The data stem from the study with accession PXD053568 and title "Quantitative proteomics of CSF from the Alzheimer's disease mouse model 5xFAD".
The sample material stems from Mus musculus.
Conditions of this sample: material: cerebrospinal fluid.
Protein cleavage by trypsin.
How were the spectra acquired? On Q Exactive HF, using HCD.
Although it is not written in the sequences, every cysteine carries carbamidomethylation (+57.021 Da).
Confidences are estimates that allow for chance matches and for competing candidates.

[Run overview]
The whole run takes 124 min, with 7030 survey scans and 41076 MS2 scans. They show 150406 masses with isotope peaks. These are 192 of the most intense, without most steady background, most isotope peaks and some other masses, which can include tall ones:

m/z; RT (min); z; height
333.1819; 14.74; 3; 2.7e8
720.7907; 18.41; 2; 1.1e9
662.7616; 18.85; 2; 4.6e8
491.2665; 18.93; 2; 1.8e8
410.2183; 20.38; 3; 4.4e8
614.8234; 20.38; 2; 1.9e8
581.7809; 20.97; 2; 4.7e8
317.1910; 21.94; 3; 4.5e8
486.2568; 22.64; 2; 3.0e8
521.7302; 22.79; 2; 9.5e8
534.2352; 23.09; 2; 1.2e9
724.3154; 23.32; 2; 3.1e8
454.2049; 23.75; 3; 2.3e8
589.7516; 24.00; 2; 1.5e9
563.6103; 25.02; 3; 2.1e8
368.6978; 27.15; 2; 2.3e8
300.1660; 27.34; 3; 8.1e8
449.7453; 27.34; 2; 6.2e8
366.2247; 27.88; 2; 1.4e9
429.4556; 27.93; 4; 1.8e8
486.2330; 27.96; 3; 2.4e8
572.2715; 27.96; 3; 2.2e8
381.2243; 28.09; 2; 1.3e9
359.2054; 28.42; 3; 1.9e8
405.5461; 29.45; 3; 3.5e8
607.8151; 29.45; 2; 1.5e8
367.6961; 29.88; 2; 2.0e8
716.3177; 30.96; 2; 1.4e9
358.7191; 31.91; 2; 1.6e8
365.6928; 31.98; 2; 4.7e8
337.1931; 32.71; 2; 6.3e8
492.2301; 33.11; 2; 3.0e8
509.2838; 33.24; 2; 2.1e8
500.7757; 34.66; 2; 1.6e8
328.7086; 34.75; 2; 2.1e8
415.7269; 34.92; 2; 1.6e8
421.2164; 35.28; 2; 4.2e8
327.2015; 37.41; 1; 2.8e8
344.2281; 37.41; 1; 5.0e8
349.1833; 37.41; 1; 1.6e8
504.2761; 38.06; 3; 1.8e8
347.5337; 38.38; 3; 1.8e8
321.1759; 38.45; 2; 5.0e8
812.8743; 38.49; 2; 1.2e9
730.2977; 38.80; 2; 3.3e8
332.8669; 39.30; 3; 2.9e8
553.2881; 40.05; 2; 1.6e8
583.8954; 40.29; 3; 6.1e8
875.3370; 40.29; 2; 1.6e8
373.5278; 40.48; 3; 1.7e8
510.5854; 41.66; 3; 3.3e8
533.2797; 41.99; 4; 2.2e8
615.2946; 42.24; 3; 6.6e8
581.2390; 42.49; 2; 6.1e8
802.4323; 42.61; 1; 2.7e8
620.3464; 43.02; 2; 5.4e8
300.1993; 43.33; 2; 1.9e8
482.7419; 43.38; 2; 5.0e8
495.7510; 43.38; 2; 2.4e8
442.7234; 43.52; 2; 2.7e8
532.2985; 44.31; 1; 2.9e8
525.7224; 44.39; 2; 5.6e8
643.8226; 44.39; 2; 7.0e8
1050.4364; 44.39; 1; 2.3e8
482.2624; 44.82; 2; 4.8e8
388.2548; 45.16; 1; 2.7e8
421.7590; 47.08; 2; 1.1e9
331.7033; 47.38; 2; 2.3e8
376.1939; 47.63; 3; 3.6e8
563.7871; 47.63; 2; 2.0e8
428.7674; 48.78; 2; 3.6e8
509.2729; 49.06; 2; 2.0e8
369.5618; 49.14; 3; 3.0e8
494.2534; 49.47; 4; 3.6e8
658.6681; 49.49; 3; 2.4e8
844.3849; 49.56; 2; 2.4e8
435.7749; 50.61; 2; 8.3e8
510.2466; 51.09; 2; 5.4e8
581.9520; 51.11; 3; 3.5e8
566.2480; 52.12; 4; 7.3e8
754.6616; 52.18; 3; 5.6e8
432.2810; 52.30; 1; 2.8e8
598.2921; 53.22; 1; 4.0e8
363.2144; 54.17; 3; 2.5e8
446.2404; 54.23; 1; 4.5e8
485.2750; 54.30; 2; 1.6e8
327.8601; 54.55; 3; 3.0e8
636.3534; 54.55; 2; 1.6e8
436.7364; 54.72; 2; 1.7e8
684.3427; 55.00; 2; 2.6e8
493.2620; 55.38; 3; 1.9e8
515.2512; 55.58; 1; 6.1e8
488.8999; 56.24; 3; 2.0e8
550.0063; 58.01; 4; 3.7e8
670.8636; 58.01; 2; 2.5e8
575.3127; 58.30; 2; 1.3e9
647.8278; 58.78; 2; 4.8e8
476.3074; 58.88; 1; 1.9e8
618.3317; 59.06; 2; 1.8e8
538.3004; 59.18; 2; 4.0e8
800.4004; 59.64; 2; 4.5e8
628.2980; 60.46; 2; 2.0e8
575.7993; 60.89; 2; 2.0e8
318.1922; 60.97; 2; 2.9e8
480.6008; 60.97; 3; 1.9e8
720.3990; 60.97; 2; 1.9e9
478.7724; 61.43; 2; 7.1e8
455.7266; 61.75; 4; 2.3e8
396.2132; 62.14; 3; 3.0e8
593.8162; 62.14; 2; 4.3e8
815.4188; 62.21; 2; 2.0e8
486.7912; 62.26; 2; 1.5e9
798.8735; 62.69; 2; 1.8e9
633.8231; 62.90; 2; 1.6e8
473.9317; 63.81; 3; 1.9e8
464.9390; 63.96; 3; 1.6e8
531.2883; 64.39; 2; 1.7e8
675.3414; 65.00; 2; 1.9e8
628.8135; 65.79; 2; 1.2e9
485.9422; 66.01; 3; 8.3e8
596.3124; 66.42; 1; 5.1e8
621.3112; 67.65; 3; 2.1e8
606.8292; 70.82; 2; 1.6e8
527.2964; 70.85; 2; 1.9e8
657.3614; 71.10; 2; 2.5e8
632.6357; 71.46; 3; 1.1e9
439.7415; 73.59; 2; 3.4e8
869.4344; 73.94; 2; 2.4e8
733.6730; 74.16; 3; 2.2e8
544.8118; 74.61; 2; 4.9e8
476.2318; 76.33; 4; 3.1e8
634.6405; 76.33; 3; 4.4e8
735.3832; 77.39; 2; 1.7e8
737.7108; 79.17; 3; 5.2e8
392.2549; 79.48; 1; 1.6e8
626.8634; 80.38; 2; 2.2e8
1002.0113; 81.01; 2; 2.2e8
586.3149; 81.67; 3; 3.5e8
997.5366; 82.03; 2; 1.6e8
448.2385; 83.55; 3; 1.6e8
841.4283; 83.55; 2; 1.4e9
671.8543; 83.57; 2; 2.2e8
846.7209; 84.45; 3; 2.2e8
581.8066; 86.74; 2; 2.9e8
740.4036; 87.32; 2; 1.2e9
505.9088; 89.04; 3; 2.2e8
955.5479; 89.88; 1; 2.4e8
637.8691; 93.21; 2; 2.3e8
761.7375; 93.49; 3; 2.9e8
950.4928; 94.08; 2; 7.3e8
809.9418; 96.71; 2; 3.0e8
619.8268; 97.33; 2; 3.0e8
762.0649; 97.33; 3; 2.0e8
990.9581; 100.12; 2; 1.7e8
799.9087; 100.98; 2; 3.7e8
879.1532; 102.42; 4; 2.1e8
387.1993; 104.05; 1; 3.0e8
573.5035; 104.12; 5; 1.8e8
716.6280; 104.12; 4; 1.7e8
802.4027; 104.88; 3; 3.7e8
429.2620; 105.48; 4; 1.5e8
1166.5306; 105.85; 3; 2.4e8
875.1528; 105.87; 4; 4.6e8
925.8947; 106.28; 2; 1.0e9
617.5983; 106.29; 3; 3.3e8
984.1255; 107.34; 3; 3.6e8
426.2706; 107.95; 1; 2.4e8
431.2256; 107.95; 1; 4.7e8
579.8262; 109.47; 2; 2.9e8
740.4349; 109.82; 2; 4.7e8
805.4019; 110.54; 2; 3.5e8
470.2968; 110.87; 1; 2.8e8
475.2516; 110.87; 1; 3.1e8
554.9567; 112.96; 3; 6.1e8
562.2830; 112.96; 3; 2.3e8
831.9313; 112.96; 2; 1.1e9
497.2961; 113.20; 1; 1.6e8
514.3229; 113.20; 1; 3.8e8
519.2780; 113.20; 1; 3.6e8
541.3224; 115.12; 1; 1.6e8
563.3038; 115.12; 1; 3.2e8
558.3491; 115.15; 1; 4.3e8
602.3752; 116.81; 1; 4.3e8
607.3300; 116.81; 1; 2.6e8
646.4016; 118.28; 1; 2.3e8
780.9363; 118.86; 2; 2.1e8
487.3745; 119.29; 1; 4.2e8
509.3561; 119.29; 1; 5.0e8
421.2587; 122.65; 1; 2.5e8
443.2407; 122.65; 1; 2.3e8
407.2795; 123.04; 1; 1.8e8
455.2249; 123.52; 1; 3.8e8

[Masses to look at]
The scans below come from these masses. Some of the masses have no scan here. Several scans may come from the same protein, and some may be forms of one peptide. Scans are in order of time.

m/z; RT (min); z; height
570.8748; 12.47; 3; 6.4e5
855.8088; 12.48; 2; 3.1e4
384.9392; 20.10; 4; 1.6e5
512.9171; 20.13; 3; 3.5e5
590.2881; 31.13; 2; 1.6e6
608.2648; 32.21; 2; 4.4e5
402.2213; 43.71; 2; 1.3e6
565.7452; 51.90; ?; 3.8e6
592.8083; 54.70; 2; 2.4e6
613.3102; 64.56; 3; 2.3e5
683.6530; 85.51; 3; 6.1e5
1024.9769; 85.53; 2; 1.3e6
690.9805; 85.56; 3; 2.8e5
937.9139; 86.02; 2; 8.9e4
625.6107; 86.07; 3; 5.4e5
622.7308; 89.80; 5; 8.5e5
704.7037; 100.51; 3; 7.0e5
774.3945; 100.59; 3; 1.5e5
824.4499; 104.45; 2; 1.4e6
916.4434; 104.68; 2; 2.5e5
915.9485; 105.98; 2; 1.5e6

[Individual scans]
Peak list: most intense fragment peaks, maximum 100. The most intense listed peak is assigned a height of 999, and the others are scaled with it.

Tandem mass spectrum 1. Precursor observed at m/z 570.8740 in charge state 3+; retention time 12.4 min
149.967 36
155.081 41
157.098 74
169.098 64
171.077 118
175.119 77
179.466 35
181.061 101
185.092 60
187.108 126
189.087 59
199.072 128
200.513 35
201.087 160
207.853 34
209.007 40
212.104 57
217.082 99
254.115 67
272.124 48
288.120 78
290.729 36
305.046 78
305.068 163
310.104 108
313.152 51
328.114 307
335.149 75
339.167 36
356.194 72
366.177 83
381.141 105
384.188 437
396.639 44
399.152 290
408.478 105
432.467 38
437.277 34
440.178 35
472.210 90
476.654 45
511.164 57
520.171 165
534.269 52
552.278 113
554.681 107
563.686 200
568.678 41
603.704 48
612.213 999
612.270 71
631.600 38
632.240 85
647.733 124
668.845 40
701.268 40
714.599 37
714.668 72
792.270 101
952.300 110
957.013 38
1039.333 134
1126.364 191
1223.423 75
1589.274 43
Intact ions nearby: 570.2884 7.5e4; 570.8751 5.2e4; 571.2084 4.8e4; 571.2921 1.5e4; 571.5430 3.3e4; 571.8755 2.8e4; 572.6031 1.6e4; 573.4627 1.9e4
Putative IDs:
1. ESEAAPSSCCCHCR [almost certain]
Ion assignments: 157.098 -> int(PS-CO), 169.098 -> int(AP), 175.119 -> y1, 185.092 -> int(PS), 189.087 -> a2, 199.072 -> b2-H2O, 201.087 -> int(EA), 217.082 -> b2, 254.115 -> int(EAA-H2O), 272.124 -> int(EAA), 288.120 -> int(SEA), 328.114 -> b3-H2O, 335.149 -> y2, 396.639 -> y5²⁺, 399.152 -> b4-H2O, 472.210 -> y3, 476.654 -> y6²⁺, 511.164 -> y7-H2O²⁺, 520.171 -> y7²⁺, 554.681 -> y8-H2O²⁺, 563.686 -> y8²⁺, 603.704 -> y9-NH3²⁺, 612.213 -> y9²⁺, 632.240 -> y4, 647.733 -> y10²⁺, 792.270 -> y5, 952.300 -> y6, 1039.333 -> y7, 1126.364 -> y8, 1223.423 -> y9

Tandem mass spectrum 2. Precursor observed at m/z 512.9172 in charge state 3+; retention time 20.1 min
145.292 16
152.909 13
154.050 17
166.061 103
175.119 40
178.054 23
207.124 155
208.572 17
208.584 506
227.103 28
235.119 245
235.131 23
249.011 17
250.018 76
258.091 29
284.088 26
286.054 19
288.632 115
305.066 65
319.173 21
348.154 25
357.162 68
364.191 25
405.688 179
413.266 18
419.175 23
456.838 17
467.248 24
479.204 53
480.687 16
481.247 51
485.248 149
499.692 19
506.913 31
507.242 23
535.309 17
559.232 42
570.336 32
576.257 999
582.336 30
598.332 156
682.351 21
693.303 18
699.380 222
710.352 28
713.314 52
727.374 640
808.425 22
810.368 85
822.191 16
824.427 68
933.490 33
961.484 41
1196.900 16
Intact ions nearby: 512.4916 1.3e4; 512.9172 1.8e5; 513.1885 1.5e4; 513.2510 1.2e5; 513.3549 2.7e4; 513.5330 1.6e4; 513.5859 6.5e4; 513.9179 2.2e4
Putative IDs:
1. RAGAELEPHPCSGR [almost certain]
Ion assignments: 175.119 -> y1, 207.124 -> int(PH-CO), 227.103 -> int(EP), 235.119 -> int(PH), 258.091 -> int(PC), 288.632 -> y5²⁺, 319.173 -> y3, 348.154 -> y6-H2O²⁺, 357.162 -> y6²⁺, 364.191 -> b7²⁺, 405.688 -> y7²⁺, 479.204 -> y4, 481.247 -> b9²⁺, 485.248 -> b5, 506.913 -> precursor-H2O³⁺, 507.242 -> precursor-NH3³⁺, 559.232 -> y5-NH3, 570.336 -> a6, 576.257 -> y5, 598.332 -> b6, 699.380 -> a7, 710.352 -> b7-NH3, 713.314 -> y6, 727.374 -> b7, 810.368 -> y7, 824.427 -> b8, 933.490 -> a9, 961.484 -> b9

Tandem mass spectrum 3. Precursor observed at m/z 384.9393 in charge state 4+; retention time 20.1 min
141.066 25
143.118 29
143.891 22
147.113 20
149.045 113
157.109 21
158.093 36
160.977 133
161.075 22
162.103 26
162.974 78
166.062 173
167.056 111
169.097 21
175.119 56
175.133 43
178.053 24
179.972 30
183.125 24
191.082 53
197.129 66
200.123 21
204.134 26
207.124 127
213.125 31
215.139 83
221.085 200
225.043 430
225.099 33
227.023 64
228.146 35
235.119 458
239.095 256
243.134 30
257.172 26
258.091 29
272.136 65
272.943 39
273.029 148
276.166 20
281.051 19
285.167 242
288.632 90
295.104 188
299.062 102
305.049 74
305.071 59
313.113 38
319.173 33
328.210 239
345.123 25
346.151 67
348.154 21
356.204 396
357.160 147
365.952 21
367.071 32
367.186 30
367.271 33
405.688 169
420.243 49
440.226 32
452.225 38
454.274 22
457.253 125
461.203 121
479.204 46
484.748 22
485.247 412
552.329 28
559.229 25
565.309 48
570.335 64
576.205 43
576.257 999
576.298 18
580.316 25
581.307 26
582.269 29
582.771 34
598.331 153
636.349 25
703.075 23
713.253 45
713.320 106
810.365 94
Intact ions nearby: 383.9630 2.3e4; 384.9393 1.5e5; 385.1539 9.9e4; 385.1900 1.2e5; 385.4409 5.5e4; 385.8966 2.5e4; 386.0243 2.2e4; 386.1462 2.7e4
Same neutral mass as scan 2, in a different charge state and at about the same time. Shared peaks include that scan's y3, y4, y5, y5²⁺, y6, y6²⁺, y7 and y7²⁺.
Putative IDs:
1. RAGAELEPHPCSGR [almost certain]
Ion assignments: 157.109 -> y1-H2O, 158.093 -> y1-NH3, 175.119 -> y1, 207.124 -> int(PH-CO), 215.139 -> int(EL-CO), 228.146 -> b2, 235.119 -> int(PH), 243.134 -> int(EL), 257.172 -> a3, 258.091 -> int(PC), 285.167 -> b3, 288.632 -> y5²⁺, 319.173 -> y3, 328.210 -> a4, 345.123 -> int(PCS), 348.154 -> y6-H2O²⁺, 356.204 -> b4, 357.160 -> y6²⁺, 405.688 -> y7²⁺, 457.253 -> a5, 461.203 -> y8-H2O²⁺, 479.204 -> y4, 485.247 -> b5, 559.229 -> y5-NH3, 570.335 -> a6, 576.257 -> y5, 580.316 -> b6-H2O, 581.307 -> b6-NH3, 582.269 -> y10-H2O²⁺, 582.771 -> y10-H2O²⁺ 13C, 598.331 -> b6, 713.320 -> y6, 810.365 -> y7

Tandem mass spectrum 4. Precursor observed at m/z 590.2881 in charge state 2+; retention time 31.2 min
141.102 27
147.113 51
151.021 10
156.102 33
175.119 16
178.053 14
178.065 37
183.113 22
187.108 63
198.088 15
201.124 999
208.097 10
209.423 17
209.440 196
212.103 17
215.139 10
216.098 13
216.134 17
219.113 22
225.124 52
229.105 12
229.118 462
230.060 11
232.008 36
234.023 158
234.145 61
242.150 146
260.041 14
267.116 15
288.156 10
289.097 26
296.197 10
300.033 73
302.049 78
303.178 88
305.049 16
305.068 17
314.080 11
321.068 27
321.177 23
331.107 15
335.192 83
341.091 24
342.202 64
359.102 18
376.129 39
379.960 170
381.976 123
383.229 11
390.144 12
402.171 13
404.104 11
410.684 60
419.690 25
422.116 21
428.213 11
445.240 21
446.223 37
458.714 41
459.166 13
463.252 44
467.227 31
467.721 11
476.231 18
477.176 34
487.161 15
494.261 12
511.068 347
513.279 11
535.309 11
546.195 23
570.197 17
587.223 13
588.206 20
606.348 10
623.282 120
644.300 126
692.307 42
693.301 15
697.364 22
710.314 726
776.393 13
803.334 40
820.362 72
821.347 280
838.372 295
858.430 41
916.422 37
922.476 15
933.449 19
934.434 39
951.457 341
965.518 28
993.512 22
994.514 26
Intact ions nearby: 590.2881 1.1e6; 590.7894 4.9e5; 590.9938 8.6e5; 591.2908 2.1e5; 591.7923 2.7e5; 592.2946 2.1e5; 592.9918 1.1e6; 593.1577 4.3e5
Putative IDs:
1. DILQSCQTSK [almost certain]
Ion assignments: 147.113 -> y1, 198.088 -> int(QS-H2O), 201.124 -> a2, 216.098 -> int(QS), 216.134 -> y2-H2O, 229.118 -> b2, 234.145 -> y2, 242.150 -> int(LQ), 289.097 -> int(CQ), 335.192 -> y3, 342.202 -> b3, 376.129 -> int(QSC), 390.144 -> int(CQT), 410.684 -> y7-H2O²⁺, 419.690 -> y7²⁺, 445.240 -> y4-H2O, 446.223 -> y4-NH3, 463.252 -> y4, 467.227 -> y8-H2O²⁺, 467.721 -> y8-NH3²⁺, 476.231 -> y8²⁺, 477.176 -> int(SCQT), 623.282 -> y5, 692.307 -> y6-H2O, 710.314 -> y6, 820.362 -> y7-H2O, 821.347 -> y7-NH3, 838.372 -> y7, 933.449 -> y8-H2O, 934.434 -> y8-NH3, 951.457 -> y8

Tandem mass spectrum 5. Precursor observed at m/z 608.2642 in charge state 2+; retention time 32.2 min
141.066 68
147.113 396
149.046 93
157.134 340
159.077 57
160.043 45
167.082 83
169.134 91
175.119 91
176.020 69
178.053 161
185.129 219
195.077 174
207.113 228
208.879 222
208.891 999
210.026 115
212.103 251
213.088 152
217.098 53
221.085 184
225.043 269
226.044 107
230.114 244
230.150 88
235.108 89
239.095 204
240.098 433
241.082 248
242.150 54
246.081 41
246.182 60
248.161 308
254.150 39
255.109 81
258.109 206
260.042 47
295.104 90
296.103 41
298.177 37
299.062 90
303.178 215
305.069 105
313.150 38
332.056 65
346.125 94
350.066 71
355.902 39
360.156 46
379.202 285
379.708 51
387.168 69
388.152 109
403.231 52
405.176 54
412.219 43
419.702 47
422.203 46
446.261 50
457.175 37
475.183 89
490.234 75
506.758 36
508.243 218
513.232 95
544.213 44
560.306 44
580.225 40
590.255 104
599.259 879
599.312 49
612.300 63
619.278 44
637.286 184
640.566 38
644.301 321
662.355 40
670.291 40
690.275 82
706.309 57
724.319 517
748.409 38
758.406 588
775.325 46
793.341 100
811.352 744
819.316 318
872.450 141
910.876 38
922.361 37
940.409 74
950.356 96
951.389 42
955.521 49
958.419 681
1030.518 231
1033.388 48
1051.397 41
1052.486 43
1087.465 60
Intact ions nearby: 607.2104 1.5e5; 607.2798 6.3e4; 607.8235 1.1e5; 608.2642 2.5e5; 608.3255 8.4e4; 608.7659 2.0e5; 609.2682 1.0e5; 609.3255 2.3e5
Putative IDs:
1. QEFSSEEMTK [almost certain]
Ion assignments: 147.113 -> y1, 207.113 -> int(FS-CO), 217.098 -> int(FS-H2O), 230.114 -> a2, 230.150 -> y2-H2O, 235.108 -> int(FS), 240.098 -> b2-H2O, 241.082 -> b2-NH3, 248.161 -> y2, 258.109 -> b2, 346.125 -> int(SEE), 379.202 -> y3, 387.168 -> b3-H2O, 388.152 -> b3-NH3, 405.176 -> b3, 475.183 -> b4-NH3, 490.234 -> y4-H2O, 508.243 -> y4, 599.259 -> precursor-H2O²⁺, 619.278 -> y5-H2O, 637.286 -> y5, 690.275 -> b6-H2O, 706.309 -> y6-H2O, 724.319 -> y6, 793.341 -> y7-H2O, 811.352 -> y7, 819.316 -> b7-H2O, 940.409 -> y8-H2O, 950.356 -> b8-H2O, 958.419 -> y8, 1051.397 -> b9-H2O, 1087.465 -> y9

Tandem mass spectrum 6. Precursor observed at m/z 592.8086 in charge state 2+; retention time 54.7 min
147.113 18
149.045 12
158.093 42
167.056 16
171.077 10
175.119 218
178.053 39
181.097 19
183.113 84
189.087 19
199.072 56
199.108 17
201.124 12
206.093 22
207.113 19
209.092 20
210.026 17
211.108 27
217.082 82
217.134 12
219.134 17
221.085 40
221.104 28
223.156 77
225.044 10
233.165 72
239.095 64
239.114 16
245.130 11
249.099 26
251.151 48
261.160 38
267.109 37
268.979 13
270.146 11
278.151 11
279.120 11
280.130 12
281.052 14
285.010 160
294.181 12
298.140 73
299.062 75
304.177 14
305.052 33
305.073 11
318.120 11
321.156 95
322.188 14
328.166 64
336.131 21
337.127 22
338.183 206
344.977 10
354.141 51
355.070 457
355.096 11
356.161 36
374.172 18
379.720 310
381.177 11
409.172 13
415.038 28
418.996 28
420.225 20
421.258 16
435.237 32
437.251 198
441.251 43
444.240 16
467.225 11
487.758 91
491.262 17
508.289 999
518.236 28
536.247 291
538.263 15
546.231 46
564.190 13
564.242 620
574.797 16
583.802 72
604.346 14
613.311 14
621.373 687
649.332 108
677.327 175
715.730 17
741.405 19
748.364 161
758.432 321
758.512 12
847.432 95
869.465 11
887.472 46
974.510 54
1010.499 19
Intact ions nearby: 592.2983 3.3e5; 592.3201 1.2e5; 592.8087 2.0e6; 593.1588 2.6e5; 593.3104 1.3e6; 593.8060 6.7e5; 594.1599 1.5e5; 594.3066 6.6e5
Putative IDs:
1. [Gln->pyro-Glu]-QVSEHIAVYR [almost certain]
Ion assignments: 158.093 -> y1-NH3, 175.119 -> y1, 183.113 -> a2, 189.087 -> int(SE-CO), 199.072 -> int(SE-H2O), 211.108 -> b2, 217.082 -> int(SE), 223.156 -> int(HI-CO), 239.114 -> int(EH-CO), 249.099 -> int(EH-H2O), 251.151 -> int(HI), 267.109 -> int(EH), 270.146 -> a3, 280.130 -> b3-H2O, 298.140 -> b3, 321.156 -> y2-NH3, 322.188 -> int(HIA), 336.131 -> int(SEH-H2O), 338.183 -> y2, 354.141 -> int(SEH), 379.720 -> y6²⁺, 409.172 -> b4-H2O, 420.225 -> y3-NH3, 421.258 -> int(HIAV), 435.237 -> y7-H2O²⁺, 437.251 -> y3, 444.240 -> y7²⁺, 467.225 -> int(SEHI), 487.758 -> y8²⁺, 491.262 -> y4-NH3, 508.289 -> y4, 536.247 -> a5, 546.231 -> b5-H2O, 564.242 -> b5, 583.802 -> precursor-H2O²⁺, 604.346 -> y5-NH3, 621.373 -> y5, 649.332 -> a6, 677.327 -> b6, 741.405 -> y6-NH3, 748.364 -> b7, 758.432 -> y6, 847.432 -> b8, 869.465 -> y7-H2O, 887.472 -> y7, 974.510 -> y8, 1010.499 -> b9

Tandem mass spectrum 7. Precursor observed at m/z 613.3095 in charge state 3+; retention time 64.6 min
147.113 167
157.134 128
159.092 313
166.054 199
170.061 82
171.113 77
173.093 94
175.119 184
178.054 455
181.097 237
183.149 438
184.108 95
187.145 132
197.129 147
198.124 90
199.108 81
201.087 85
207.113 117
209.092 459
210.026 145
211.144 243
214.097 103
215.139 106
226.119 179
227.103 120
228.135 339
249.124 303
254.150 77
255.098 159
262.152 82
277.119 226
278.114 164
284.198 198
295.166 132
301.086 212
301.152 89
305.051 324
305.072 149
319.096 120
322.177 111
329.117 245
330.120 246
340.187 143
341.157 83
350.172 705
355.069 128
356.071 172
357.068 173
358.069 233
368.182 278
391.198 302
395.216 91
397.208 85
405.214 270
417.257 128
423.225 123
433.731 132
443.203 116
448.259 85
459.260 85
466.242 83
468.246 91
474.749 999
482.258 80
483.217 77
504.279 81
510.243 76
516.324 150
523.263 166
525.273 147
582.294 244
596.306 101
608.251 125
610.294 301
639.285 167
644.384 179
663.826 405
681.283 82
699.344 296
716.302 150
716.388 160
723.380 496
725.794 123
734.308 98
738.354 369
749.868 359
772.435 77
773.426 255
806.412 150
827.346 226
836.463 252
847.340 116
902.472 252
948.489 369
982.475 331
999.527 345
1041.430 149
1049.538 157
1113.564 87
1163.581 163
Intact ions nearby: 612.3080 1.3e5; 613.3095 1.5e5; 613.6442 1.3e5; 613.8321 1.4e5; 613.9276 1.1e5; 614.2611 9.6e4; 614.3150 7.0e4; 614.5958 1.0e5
Putative IDs:
1. EPLTAYNFEEQVNRK [almost certain]
Ion assignments: 147.113 -> y1, 199.108 -> a2, 209.092 -> b2-H2O, 227.103 -> b2, 322.177 -> b3-H2O, 340.187 -> b3, 417.257 -> y3, 423.225 -> b4-H2O, 516.324 -> y4, 525.273 -> y8²⁺, 582.294 -> y9²⁺, 644.384 -> y5, 663.826 -> y10²⁺, 699.344 -> y11²⁺, 749.868 -> y12²⁺, 773.426 -> y6, 806.412 -> y13²⁺, 902.472 -> y7, 1049.538 -> y8, 1163.581 -> y9

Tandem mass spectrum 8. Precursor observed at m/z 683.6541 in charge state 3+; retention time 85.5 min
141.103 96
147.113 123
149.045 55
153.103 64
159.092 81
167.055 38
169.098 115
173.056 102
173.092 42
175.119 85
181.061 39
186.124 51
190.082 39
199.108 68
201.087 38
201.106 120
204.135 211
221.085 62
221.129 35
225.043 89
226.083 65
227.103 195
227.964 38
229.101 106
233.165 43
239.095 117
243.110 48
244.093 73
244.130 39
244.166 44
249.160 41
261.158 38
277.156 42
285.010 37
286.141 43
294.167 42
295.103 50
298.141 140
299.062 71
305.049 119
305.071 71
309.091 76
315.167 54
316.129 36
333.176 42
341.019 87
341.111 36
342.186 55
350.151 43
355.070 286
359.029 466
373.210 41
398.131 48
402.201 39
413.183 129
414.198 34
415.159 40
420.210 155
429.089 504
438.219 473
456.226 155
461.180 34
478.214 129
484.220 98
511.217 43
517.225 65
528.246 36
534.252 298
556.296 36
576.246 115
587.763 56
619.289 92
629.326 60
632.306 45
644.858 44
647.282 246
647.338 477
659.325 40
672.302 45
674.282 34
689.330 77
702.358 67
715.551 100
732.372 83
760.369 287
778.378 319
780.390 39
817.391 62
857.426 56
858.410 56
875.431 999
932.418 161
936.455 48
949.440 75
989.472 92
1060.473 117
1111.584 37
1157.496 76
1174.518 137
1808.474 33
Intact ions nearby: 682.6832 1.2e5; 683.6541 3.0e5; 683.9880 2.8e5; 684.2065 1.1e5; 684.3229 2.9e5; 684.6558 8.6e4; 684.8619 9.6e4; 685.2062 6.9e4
Putative IDs:
1. APEWYIGDQNPMLNSEGK [almost certain]
Ion assignments: 141.103 -> a2, 147.113 -> y1, 159.092 -> Imm-W, 169.098 -> b2, 173.056 -> int(GD), 186.124 -> y2-H2O, 199.108 -> int(PE-CO), 201.106 -> int(PM-CO), 204.135 -> y2, 227.103 -> int(PE), 229.101 -> int(PM), 243.110 -> int(QN), 244.093 -> int(DQ), 249.160 -> int(YI-CO), 277.156 -> int(YI), 286.141 -> int(IGD), 298.141 -> b3, 315.167 -> y3-H2O, 316.129 -> int(EW), 333.176 -> y3, 342.186 -> int(PML), 350.151 -> int(WY), 402.201 -> y4-H2O, 413.183 -> int(PEW), 414.198 -> int(IGDQ), 415.159 -> int(GDQN), 420.210 -> y4, 438.219 -> y8²⁺, 456.226 -> a4, 484.220 -> b4, 517.225 -> y5-NH3, 534.252 -> y5, 576.246 -> int(PEWY), 619.289 -> a5, 629.326 -> y6-H2O, 647.282 -> b5, 647.338 -> y6, 672.302 -> int(PMLNSE), 689.330 -> int(PEWYI), 732.372 -> a6, 760.369 -> b6, 778.378 -> y7, 817.391 -> b7, 857.426 -> y8-H2O, 858.410 -> y8-NH3, 875.431 -> y8, 932.418 -> b8, 989.472 -> y9, 1060.473 -> b9, 1157.496 -> b10-NH3, 1174.518 -> b10

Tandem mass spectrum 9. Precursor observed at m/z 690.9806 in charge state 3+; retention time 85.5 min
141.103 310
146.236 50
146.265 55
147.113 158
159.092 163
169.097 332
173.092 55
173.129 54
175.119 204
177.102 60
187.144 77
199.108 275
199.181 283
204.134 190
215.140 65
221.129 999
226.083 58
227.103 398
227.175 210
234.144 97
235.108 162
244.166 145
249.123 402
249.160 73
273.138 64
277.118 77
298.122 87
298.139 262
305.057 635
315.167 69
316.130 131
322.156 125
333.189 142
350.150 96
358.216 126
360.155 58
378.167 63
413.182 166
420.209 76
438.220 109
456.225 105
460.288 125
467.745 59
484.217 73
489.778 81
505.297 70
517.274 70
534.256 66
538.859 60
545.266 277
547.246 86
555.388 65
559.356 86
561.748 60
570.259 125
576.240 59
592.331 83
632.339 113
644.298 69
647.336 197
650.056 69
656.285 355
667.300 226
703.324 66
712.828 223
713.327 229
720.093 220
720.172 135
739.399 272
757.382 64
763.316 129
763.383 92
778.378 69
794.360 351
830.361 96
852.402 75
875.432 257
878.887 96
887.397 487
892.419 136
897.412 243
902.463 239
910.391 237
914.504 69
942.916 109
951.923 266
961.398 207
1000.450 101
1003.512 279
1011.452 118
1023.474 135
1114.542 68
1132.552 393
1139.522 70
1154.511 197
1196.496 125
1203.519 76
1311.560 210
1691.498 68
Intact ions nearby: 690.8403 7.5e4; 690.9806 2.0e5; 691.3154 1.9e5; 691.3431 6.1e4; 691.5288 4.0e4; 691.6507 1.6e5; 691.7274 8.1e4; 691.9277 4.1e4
Putative IDs: unidentified

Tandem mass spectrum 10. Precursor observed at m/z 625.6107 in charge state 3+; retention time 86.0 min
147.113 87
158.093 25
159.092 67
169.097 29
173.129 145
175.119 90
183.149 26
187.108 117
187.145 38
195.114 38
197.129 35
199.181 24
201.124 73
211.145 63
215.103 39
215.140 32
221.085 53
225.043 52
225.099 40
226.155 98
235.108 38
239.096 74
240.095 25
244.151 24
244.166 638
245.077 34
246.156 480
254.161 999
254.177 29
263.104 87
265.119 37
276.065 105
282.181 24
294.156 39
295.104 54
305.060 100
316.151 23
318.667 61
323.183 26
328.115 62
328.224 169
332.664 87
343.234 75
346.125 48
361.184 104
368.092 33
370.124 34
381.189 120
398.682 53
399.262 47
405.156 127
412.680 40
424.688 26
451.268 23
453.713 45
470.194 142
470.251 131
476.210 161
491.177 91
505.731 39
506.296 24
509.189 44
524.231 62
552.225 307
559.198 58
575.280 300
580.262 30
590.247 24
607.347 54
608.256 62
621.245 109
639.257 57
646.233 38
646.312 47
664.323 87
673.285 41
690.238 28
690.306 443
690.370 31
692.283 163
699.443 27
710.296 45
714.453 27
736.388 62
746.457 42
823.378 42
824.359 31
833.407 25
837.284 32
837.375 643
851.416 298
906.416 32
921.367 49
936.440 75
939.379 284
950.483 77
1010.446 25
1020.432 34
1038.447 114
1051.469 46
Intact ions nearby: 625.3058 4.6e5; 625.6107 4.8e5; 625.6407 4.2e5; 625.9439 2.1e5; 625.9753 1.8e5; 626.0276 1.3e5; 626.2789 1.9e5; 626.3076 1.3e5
Putative IDs:
1. GVHSPWCDVFDVDDAR [almost certain]
Ion assignments: 158.093 -> y1-NH3, 159.092 -> Imm-W, 175.119 -> y1, 246.156 -> y2, 294.156 -> b3, 332.664 -> b6²⁺, 361.184 -> y3, 381.189 -> b4, 412.680 -> b7²⁺, 470.194 -> b8²⁺, 476.210 -> y4, 559.198 -> int(PWCD), 575.280 -> y5, 646.312 -> b6-H2O, 664.323 -> b6, 673.285 -> y6-NH3, 690.306 -> y6, 824.359 -> b7, 837.375 -> y7, 921.367 -> b8-H2O, 936.440 -> y8, 939.379 -> b8, 1010.446 -> a9, 1020.432 -> b9-H2O, 1038.447 -> b9, 1051.469 -> y9

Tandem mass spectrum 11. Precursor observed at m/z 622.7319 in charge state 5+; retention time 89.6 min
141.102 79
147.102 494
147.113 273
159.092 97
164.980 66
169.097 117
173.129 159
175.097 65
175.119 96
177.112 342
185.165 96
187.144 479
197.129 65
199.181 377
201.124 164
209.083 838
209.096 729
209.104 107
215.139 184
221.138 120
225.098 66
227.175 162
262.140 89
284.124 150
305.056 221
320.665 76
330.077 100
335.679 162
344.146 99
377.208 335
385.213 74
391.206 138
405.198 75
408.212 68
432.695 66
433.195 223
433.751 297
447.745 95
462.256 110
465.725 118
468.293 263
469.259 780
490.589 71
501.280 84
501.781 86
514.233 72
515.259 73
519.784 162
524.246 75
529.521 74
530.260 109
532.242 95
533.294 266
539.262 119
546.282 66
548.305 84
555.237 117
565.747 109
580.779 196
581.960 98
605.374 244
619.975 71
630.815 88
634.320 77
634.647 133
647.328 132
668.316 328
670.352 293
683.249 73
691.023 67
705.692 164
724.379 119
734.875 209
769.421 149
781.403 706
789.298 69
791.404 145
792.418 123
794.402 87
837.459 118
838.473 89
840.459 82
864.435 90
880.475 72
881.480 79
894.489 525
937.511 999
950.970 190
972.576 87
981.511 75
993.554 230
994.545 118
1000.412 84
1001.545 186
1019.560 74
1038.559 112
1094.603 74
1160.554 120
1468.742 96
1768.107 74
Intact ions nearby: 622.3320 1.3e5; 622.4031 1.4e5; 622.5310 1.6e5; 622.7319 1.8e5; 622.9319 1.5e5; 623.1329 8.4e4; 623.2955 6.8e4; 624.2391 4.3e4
Putative IDs: unassigned

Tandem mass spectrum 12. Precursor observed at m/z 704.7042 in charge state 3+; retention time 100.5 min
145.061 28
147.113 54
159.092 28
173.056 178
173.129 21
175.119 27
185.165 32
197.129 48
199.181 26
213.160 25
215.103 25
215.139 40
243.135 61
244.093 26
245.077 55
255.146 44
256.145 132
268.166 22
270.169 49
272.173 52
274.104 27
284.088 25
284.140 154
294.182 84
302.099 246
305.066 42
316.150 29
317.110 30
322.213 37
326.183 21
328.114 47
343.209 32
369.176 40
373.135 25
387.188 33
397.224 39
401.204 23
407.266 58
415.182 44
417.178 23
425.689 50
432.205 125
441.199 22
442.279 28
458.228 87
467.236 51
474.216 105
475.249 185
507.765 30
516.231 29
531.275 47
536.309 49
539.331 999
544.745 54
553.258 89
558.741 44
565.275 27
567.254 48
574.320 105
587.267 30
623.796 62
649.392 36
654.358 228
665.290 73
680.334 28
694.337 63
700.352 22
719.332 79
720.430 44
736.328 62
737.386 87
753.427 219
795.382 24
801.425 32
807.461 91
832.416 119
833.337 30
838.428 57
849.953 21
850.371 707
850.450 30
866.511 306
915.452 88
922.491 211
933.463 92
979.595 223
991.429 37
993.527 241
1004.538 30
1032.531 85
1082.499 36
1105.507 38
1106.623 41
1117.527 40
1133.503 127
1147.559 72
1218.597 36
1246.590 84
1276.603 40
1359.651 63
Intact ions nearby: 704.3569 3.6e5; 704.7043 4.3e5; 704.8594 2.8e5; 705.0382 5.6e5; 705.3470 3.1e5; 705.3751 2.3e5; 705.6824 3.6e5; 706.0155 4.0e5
Putative IDs:
1. TRYEDANPWLLVDPVAPR [almost certain]
Ion assignments: 159.092 -> Imm-W, 175.119 -> y1, 185.165 -> int(LV-CO), 197.129 -> int(PV), 213.160 -> int(LV), 215.103 -> int(VD), 245.077 -> int(ED), 255.146 -> y2-NH3, 256.145 -> int(PW-CO), 268.166 -> int(PVA), 270.169 -> y5²⁺, 272.173 -> y2, 284.140 -> int(PW), 326.183 -> y3-NH3, 343.209 -> y3, 397.224 -> int(PWL), 417.178 -> b7-NH3²⁺, 425.689 -> b7²⁺, 442.279 -> y4, 474.216 -> b8²⁺, 539.331 -> y5, 558.741 -> b9-NH3²⁺, 567.254 -> b9²⁺, 623.796 -> b10²⁺, 654.358 -> y6, 665.290 -> b5, 680.334 -> b11²⁺, 736.328 -> b6, 753.427 -> y7, 833.337 -> b7-NH3, 850.371 -> b7, 866.511 -> y8, 979.595 -> y9, 1105.507 -> a9, 1133.503 -> b9, 1218.597 -> a10, 1246.590 -> b10

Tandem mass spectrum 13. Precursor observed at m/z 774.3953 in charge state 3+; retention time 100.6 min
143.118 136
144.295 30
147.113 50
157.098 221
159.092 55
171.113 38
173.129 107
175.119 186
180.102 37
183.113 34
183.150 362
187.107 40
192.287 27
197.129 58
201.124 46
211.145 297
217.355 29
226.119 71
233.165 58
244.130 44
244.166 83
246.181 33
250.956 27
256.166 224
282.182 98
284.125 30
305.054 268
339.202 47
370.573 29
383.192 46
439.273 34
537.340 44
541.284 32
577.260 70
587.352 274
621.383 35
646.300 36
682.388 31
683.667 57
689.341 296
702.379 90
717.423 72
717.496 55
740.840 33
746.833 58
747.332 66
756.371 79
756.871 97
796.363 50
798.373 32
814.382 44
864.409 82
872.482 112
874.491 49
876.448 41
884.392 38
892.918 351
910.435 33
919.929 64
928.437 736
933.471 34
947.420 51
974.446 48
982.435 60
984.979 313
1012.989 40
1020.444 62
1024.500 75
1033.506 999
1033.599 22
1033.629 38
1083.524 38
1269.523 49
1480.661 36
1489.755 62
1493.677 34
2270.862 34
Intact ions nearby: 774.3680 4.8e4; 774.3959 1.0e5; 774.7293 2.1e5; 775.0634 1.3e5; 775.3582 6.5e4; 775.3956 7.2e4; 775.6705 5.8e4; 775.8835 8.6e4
Putative IDs:
1. GVVPLAGTDGETTTQGLDGLLER plus a sodium ion in place of a proton (+21.982 Da), site not determined [highly likely]
Ion assignments: 143.118 -> int(GL-CO), 157.098 -> b2, 171.113 -> int(GL), 175.119 -> y1, 183.150 -> int(PL-CO), 197.129 -> int(VP), 211.145 -> int(PL), 256.166 -> b3, 282.182 -> int(PLA), 339.202 -> int(PLAG), 537.340 -> b6, 587.352 -> y5, 689.341 -> y20³⁺, 702.379 -> y6, 756.371 -> y14²⁺, 756.871 -> y14²⁺ 13C, 864.409 -> y16²⁺, 872.482 -> y8, 892.918 -> y17²⁺, 919.929 -> y18-NH3²⁺, 928.437 -> y18²⁺, 984.979 -> y19²⁺, 1024.500 -> y20-H2O²⁺, 1033.506 -> y20²⁺

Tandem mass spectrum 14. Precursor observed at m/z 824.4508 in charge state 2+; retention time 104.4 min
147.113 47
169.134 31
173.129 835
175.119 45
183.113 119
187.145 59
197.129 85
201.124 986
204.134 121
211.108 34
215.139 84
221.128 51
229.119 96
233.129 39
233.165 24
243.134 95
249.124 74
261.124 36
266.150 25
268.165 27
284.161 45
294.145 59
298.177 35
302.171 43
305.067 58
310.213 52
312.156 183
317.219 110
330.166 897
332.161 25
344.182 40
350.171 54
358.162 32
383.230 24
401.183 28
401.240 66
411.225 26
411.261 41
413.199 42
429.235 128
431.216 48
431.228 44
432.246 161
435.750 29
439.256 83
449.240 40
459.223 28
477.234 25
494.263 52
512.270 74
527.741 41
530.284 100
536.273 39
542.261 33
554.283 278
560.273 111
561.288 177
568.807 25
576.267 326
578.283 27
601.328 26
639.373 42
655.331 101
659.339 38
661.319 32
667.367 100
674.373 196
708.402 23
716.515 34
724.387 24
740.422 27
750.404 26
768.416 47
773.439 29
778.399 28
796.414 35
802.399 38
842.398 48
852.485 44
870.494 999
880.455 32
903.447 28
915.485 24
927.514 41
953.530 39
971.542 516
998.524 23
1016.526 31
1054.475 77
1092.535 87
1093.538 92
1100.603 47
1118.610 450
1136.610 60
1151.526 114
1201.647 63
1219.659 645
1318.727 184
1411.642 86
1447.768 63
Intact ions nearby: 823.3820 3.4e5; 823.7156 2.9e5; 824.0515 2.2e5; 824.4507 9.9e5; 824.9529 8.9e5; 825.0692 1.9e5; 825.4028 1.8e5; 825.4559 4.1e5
Putative IDs:
1. SLEVTFTPVIEDIGK [almost certain]
Ion assignments: 147.113 -> y1, 169.134 -> int(PV-CO), 173.129 -> a2, 183.113 -> b2-H2O, 197.129 -> int(PV), 201.124 -> b2, 204.134 -> y2, 211.108 -> int(EV-H2O), 215.139 -> int(LE-CO), 221.128 -> int(TF-CO), 229.119 -> int(EV), 243.134 -> int(LE), 249.124 -> int(TF), 298.177 -> int(TPV), 302.171 -> a3, 310.213 -> int(PVI), 312.156 -> b3-H2O, 317.219 -> y3, 330.166 -> b3, 332.161 -> int(TFT-H2O), 350.171 -> int(TFT), 358.162 -> int(IED), 401.240 -> a4, 411.225 -> b4-H2O, 411.261 -> int(TPVI), 429.235 -> b4, 432.246 -> y4, 435.750 -> y8²⁺, 439.256 -> int(PVIE), 449.240 -> int(VTFT), 477.234 -> int(EVTF), 512.270 -> b5-H2O, 530.284 -> b5, 554.283 -> int(PVIED), 561.288 -> y5, 601.328 -> y11-H2O²⁺, 659.339 -> b6-H2O, 667.367 -> int(PVIEDI), 674.373 -> y6, 724.387 -> y13²⁺, 750.404 -> a7, 773.439 -> y7, 778.399 -> b7, 852.485 -> y8-H2O, 870.494 -> y8, 953.530 -> y9-H2O, 971.542 -> y9, 1100.603 -> y10-H2O, 1118.610 -> y10, 1201.647 -> y11-H2O, 1219.659 -> y11, 1318.727 -> y12, 1447.768 -> y13

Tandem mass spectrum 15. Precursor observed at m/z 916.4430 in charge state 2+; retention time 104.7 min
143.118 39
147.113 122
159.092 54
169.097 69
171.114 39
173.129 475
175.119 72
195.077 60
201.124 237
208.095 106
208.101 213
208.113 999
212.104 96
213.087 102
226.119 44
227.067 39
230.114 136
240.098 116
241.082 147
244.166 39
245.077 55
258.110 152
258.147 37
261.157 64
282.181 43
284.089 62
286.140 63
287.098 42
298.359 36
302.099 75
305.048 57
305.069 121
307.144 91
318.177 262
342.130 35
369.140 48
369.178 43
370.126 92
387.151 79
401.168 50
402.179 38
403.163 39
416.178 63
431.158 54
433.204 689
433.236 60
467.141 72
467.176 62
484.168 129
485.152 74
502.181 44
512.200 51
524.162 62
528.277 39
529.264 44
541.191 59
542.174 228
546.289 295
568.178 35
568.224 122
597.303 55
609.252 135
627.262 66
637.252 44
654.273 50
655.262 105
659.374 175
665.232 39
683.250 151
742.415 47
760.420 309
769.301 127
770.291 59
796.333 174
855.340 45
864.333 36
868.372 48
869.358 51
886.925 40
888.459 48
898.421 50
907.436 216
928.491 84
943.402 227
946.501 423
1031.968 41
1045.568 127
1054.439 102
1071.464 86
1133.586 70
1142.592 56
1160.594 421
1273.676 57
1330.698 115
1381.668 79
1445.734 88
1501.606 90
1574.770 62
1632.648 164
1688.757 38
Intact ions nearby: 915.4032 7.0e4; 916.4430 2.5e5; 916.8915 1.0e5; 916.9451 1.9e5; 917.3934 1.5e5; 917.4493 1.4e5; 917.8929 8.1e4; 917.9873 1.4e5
Putative IDs:
1. QEEDGIDVWTLLN[Deamidated]GNK [almost certain]
Ion assignments: 143.118 -> int(GI-CO), 147.113 -> y1, 159.092 -> Imm-W, 171.114 -> int(GI), 227.067 -> int(ED-H2O), 230.114 -> a2, 240.098 -> b2-H2O, 241.082 -> b2-NH3, 245.077 -> int(ED), 258.110 -> b2, 261.157 -> y2, 284.089 -> int(EDG-H2O), 286.140 -> int(DGI), 287.098 -> int(N[Deamidated]GN), 302.099 -> int(EDG), 318.177 -> y3, 369.140 -> b3-H2O, 370.126 -> b3-NH3, 387.151 -> b3, 401.168 -> int(DGID), 416.178 -> y4-NH3, 433.204 -> y4, 484.168 -> b4-H2O, 485.152 -> b4-NH3, 502.181 -> b4, 529.264 -> y5-NH3, 541.191 -> b5-H2O, 542.174 -> b5-NH3, 546.289 -> y5, 654.273 -> b6-H2O, 655.262 -> b6-NH3, 659.374 -> y6, 742.415 -> y7-H2O, 760.420 -> y7, 769.301 -> b7-H2O, 770.291 -> b7-NH3, 868.372 -> b8-H2O, 869.358 -> b8-NH3, 907.436 -> precursor-H2O²⁺, 928.491 -> y8-H2O, 946.501 -> y8, 1045.568 -> y9, 1054.439 -> b9-H2O, 1142.592 -> y10-H2O, 1160.594 -> y10, 1273.676 -> y11, 1330.698 -> y12, 1381.668 -> b12-H2O, 1445.734 -> y13, 1574.770 -> y14

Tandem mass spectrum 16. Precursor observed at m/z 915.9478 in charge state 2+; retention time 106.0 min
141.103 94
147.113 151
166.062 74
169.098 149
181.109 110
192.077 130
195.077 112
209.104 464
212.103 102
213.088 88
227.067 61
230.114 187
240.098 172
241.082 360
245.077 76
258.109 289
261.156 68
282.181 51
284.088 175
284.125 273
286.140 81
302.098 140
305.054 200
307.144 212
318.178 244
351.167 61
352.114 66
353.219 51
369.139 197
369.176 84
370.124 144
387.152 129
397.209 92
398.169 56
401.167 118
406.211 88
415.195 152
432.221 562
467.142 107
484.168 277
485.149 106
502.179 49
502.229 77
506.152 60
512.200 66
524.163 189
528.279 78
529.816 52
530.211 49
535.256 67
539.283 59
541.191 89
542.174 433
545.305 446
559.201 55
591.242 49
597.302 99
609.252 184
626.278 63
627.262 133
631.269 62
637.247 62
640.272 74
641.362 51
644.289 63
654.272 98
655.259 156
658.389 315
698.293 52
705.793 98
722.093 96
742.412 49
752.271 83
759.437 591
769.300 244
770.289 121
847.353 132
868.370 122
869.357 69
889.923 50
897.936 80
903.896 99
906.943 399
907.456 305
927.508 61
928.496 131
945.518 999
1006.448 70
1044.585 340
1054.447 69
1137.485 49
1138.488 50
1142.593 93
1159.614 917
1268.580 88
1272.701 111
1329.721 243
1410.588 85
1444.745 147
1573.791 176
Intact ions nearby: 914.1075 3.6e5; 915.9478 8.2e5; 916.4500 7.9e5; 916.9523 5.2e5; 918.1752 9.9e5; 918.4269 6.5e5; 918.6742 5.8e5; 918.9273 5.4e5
Compared with scan 15, this peptide measures about 0.99 Da lighter. The peaks in common include that scan's b2, b3, b4, y1, y2 and y3. Shifted by that mass: scan 15's y4 to 432.221, y5 to 545.305, y6 to 658.389, y7 to 759.437, y8 to 945.518.
Putative IDs:
1. QEEDGIDVWTLLNGNK [almost certain]
Ion assignments: 147.113 -> y1, 227.067 -> int(ED-H2O), 230.114 -> a2, 240.098 -> b2-H2O, 241.082 -> b2-NH3, 245.077 -> int(ED), 258.109 -> b2, 261.156 -> y2, 284.088 -> int(EDG-H2O), 286.140 -> int(DGI), 302.098 -> int(EDG), 318.178 -> y3, 369.139 -> b3-H2O, 370.124 -> b3-NH3, 387.152 -> b3, 401.167 -> int(DGID), 415.195 -> y4-NH3, 432.221 -> y4, 484.168 -> b4-H2O, 485.149 -> b4-NH3, 502.179 -> b4, 502.229 -> int(DVWT), 528.279 -> y5-NH3, 541.191 -> b5-H2O, 542.174 -> b5-NH3, 545.305 -> y5, 559.201 -> b5, 641.362 -> y6-NH3, 654.272 -> b6-H2O, 655.259 -> b6-NH3, 658.389 -> y6, 742.412 -> y7-NH3, 759.437 -> y7, 769.300 -> b7-H2O, 770.289 -> b7-NH3, 868.370 -> b8-H2O, 869.357 -> b8-NH3, 906.943 -> precursor-H2O²⁺, 927.508 -> y8-H2O, 928.496 -> y8-NH3, 945.518 -> y8, 1044.585 -> y9, 1054.447 -> b9-H2O, 1142.593 -> y10-NH3, 1159.614 -> y10, 1268.580 -> b11-H2O, 1272.701 -> y11, 1329.721 -> y12, 1444.745 -> y13, 1573.791 -> y14

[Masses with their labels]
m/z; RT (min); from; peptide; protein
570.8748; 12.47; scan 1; ESEAAPSSCCCHCR; Selenop
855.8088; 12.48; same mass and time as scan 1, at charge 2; ESEAAPSSCCCHCR; Selenop
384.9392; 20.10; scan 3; RAGAELEPHPCSGR; Hcrt
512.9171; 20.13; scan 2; RAGAELEPHPCSGR; Hcrt
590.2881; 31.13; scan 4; DILQSCQTSK; Minpp1
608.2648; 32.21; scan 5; QEFSSEEMTK; Vcam1
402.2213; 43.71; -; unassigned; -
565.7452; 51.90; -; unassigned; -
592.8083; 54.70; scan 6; [Gln->pyro-Glu]-QVSEHIAVYR; Selenop
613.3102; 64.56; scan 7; EPLTAYNFEEQVNRK; Minpp1
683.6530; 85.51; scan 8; APEWYIGDQNPMLNSEGK; Selenop
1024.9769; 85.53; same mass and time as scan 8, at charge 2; APEWYIGDQNPMLNSEGK; Selenop
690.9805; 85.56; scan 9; unassigned; -
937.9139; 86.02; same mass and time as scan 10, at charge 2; GVHSPWCDVFDVDDAR; Minpp1
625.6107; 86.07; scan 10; GVHSPWCDVFDVDDAR; Minpp1
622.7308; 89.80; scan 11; unassigned; -
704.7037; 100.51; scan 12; TRYEDANPWLLVDPVAPR; Minpp1
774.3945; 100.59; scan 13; GVVPLAGTDGETTTQGLDGLLER with a sodium ion in place of a proton (+21.982 Da); the site is not settled; Aldoc
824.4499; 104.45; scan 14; SLEVTFTPVIEDIGK; Vcam1
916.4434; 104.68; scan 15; QEEDGIDVWTLLN[Deamidated]GNK; Selenop
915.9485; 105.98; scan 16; QEEDGIDVWTLLNGNK; Selenop

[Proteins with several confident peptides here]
- Scans 1, 6, 8, 15 and 16: 4 peptides of Selenoprotein P (Selenop, P70274). These scans cover residues 31-48, 106-131 and 292-305 of its 380 residues.
- Scans 4, 7, 10 and 12: 4 peptides of Multiple inositol polyphosphate phosphatase 1 (Minpp1, Q9Z2L6). These scans cover residues 51-68, 290-305, 382-396 and 458-467 of its 481 residues.
- Scans 5 and 14: 2 peptides of Vascular cell adhesion protein 1 (Vcam1, P29533). These scans cover residues 162-171 and 177-191 of its 739 residues.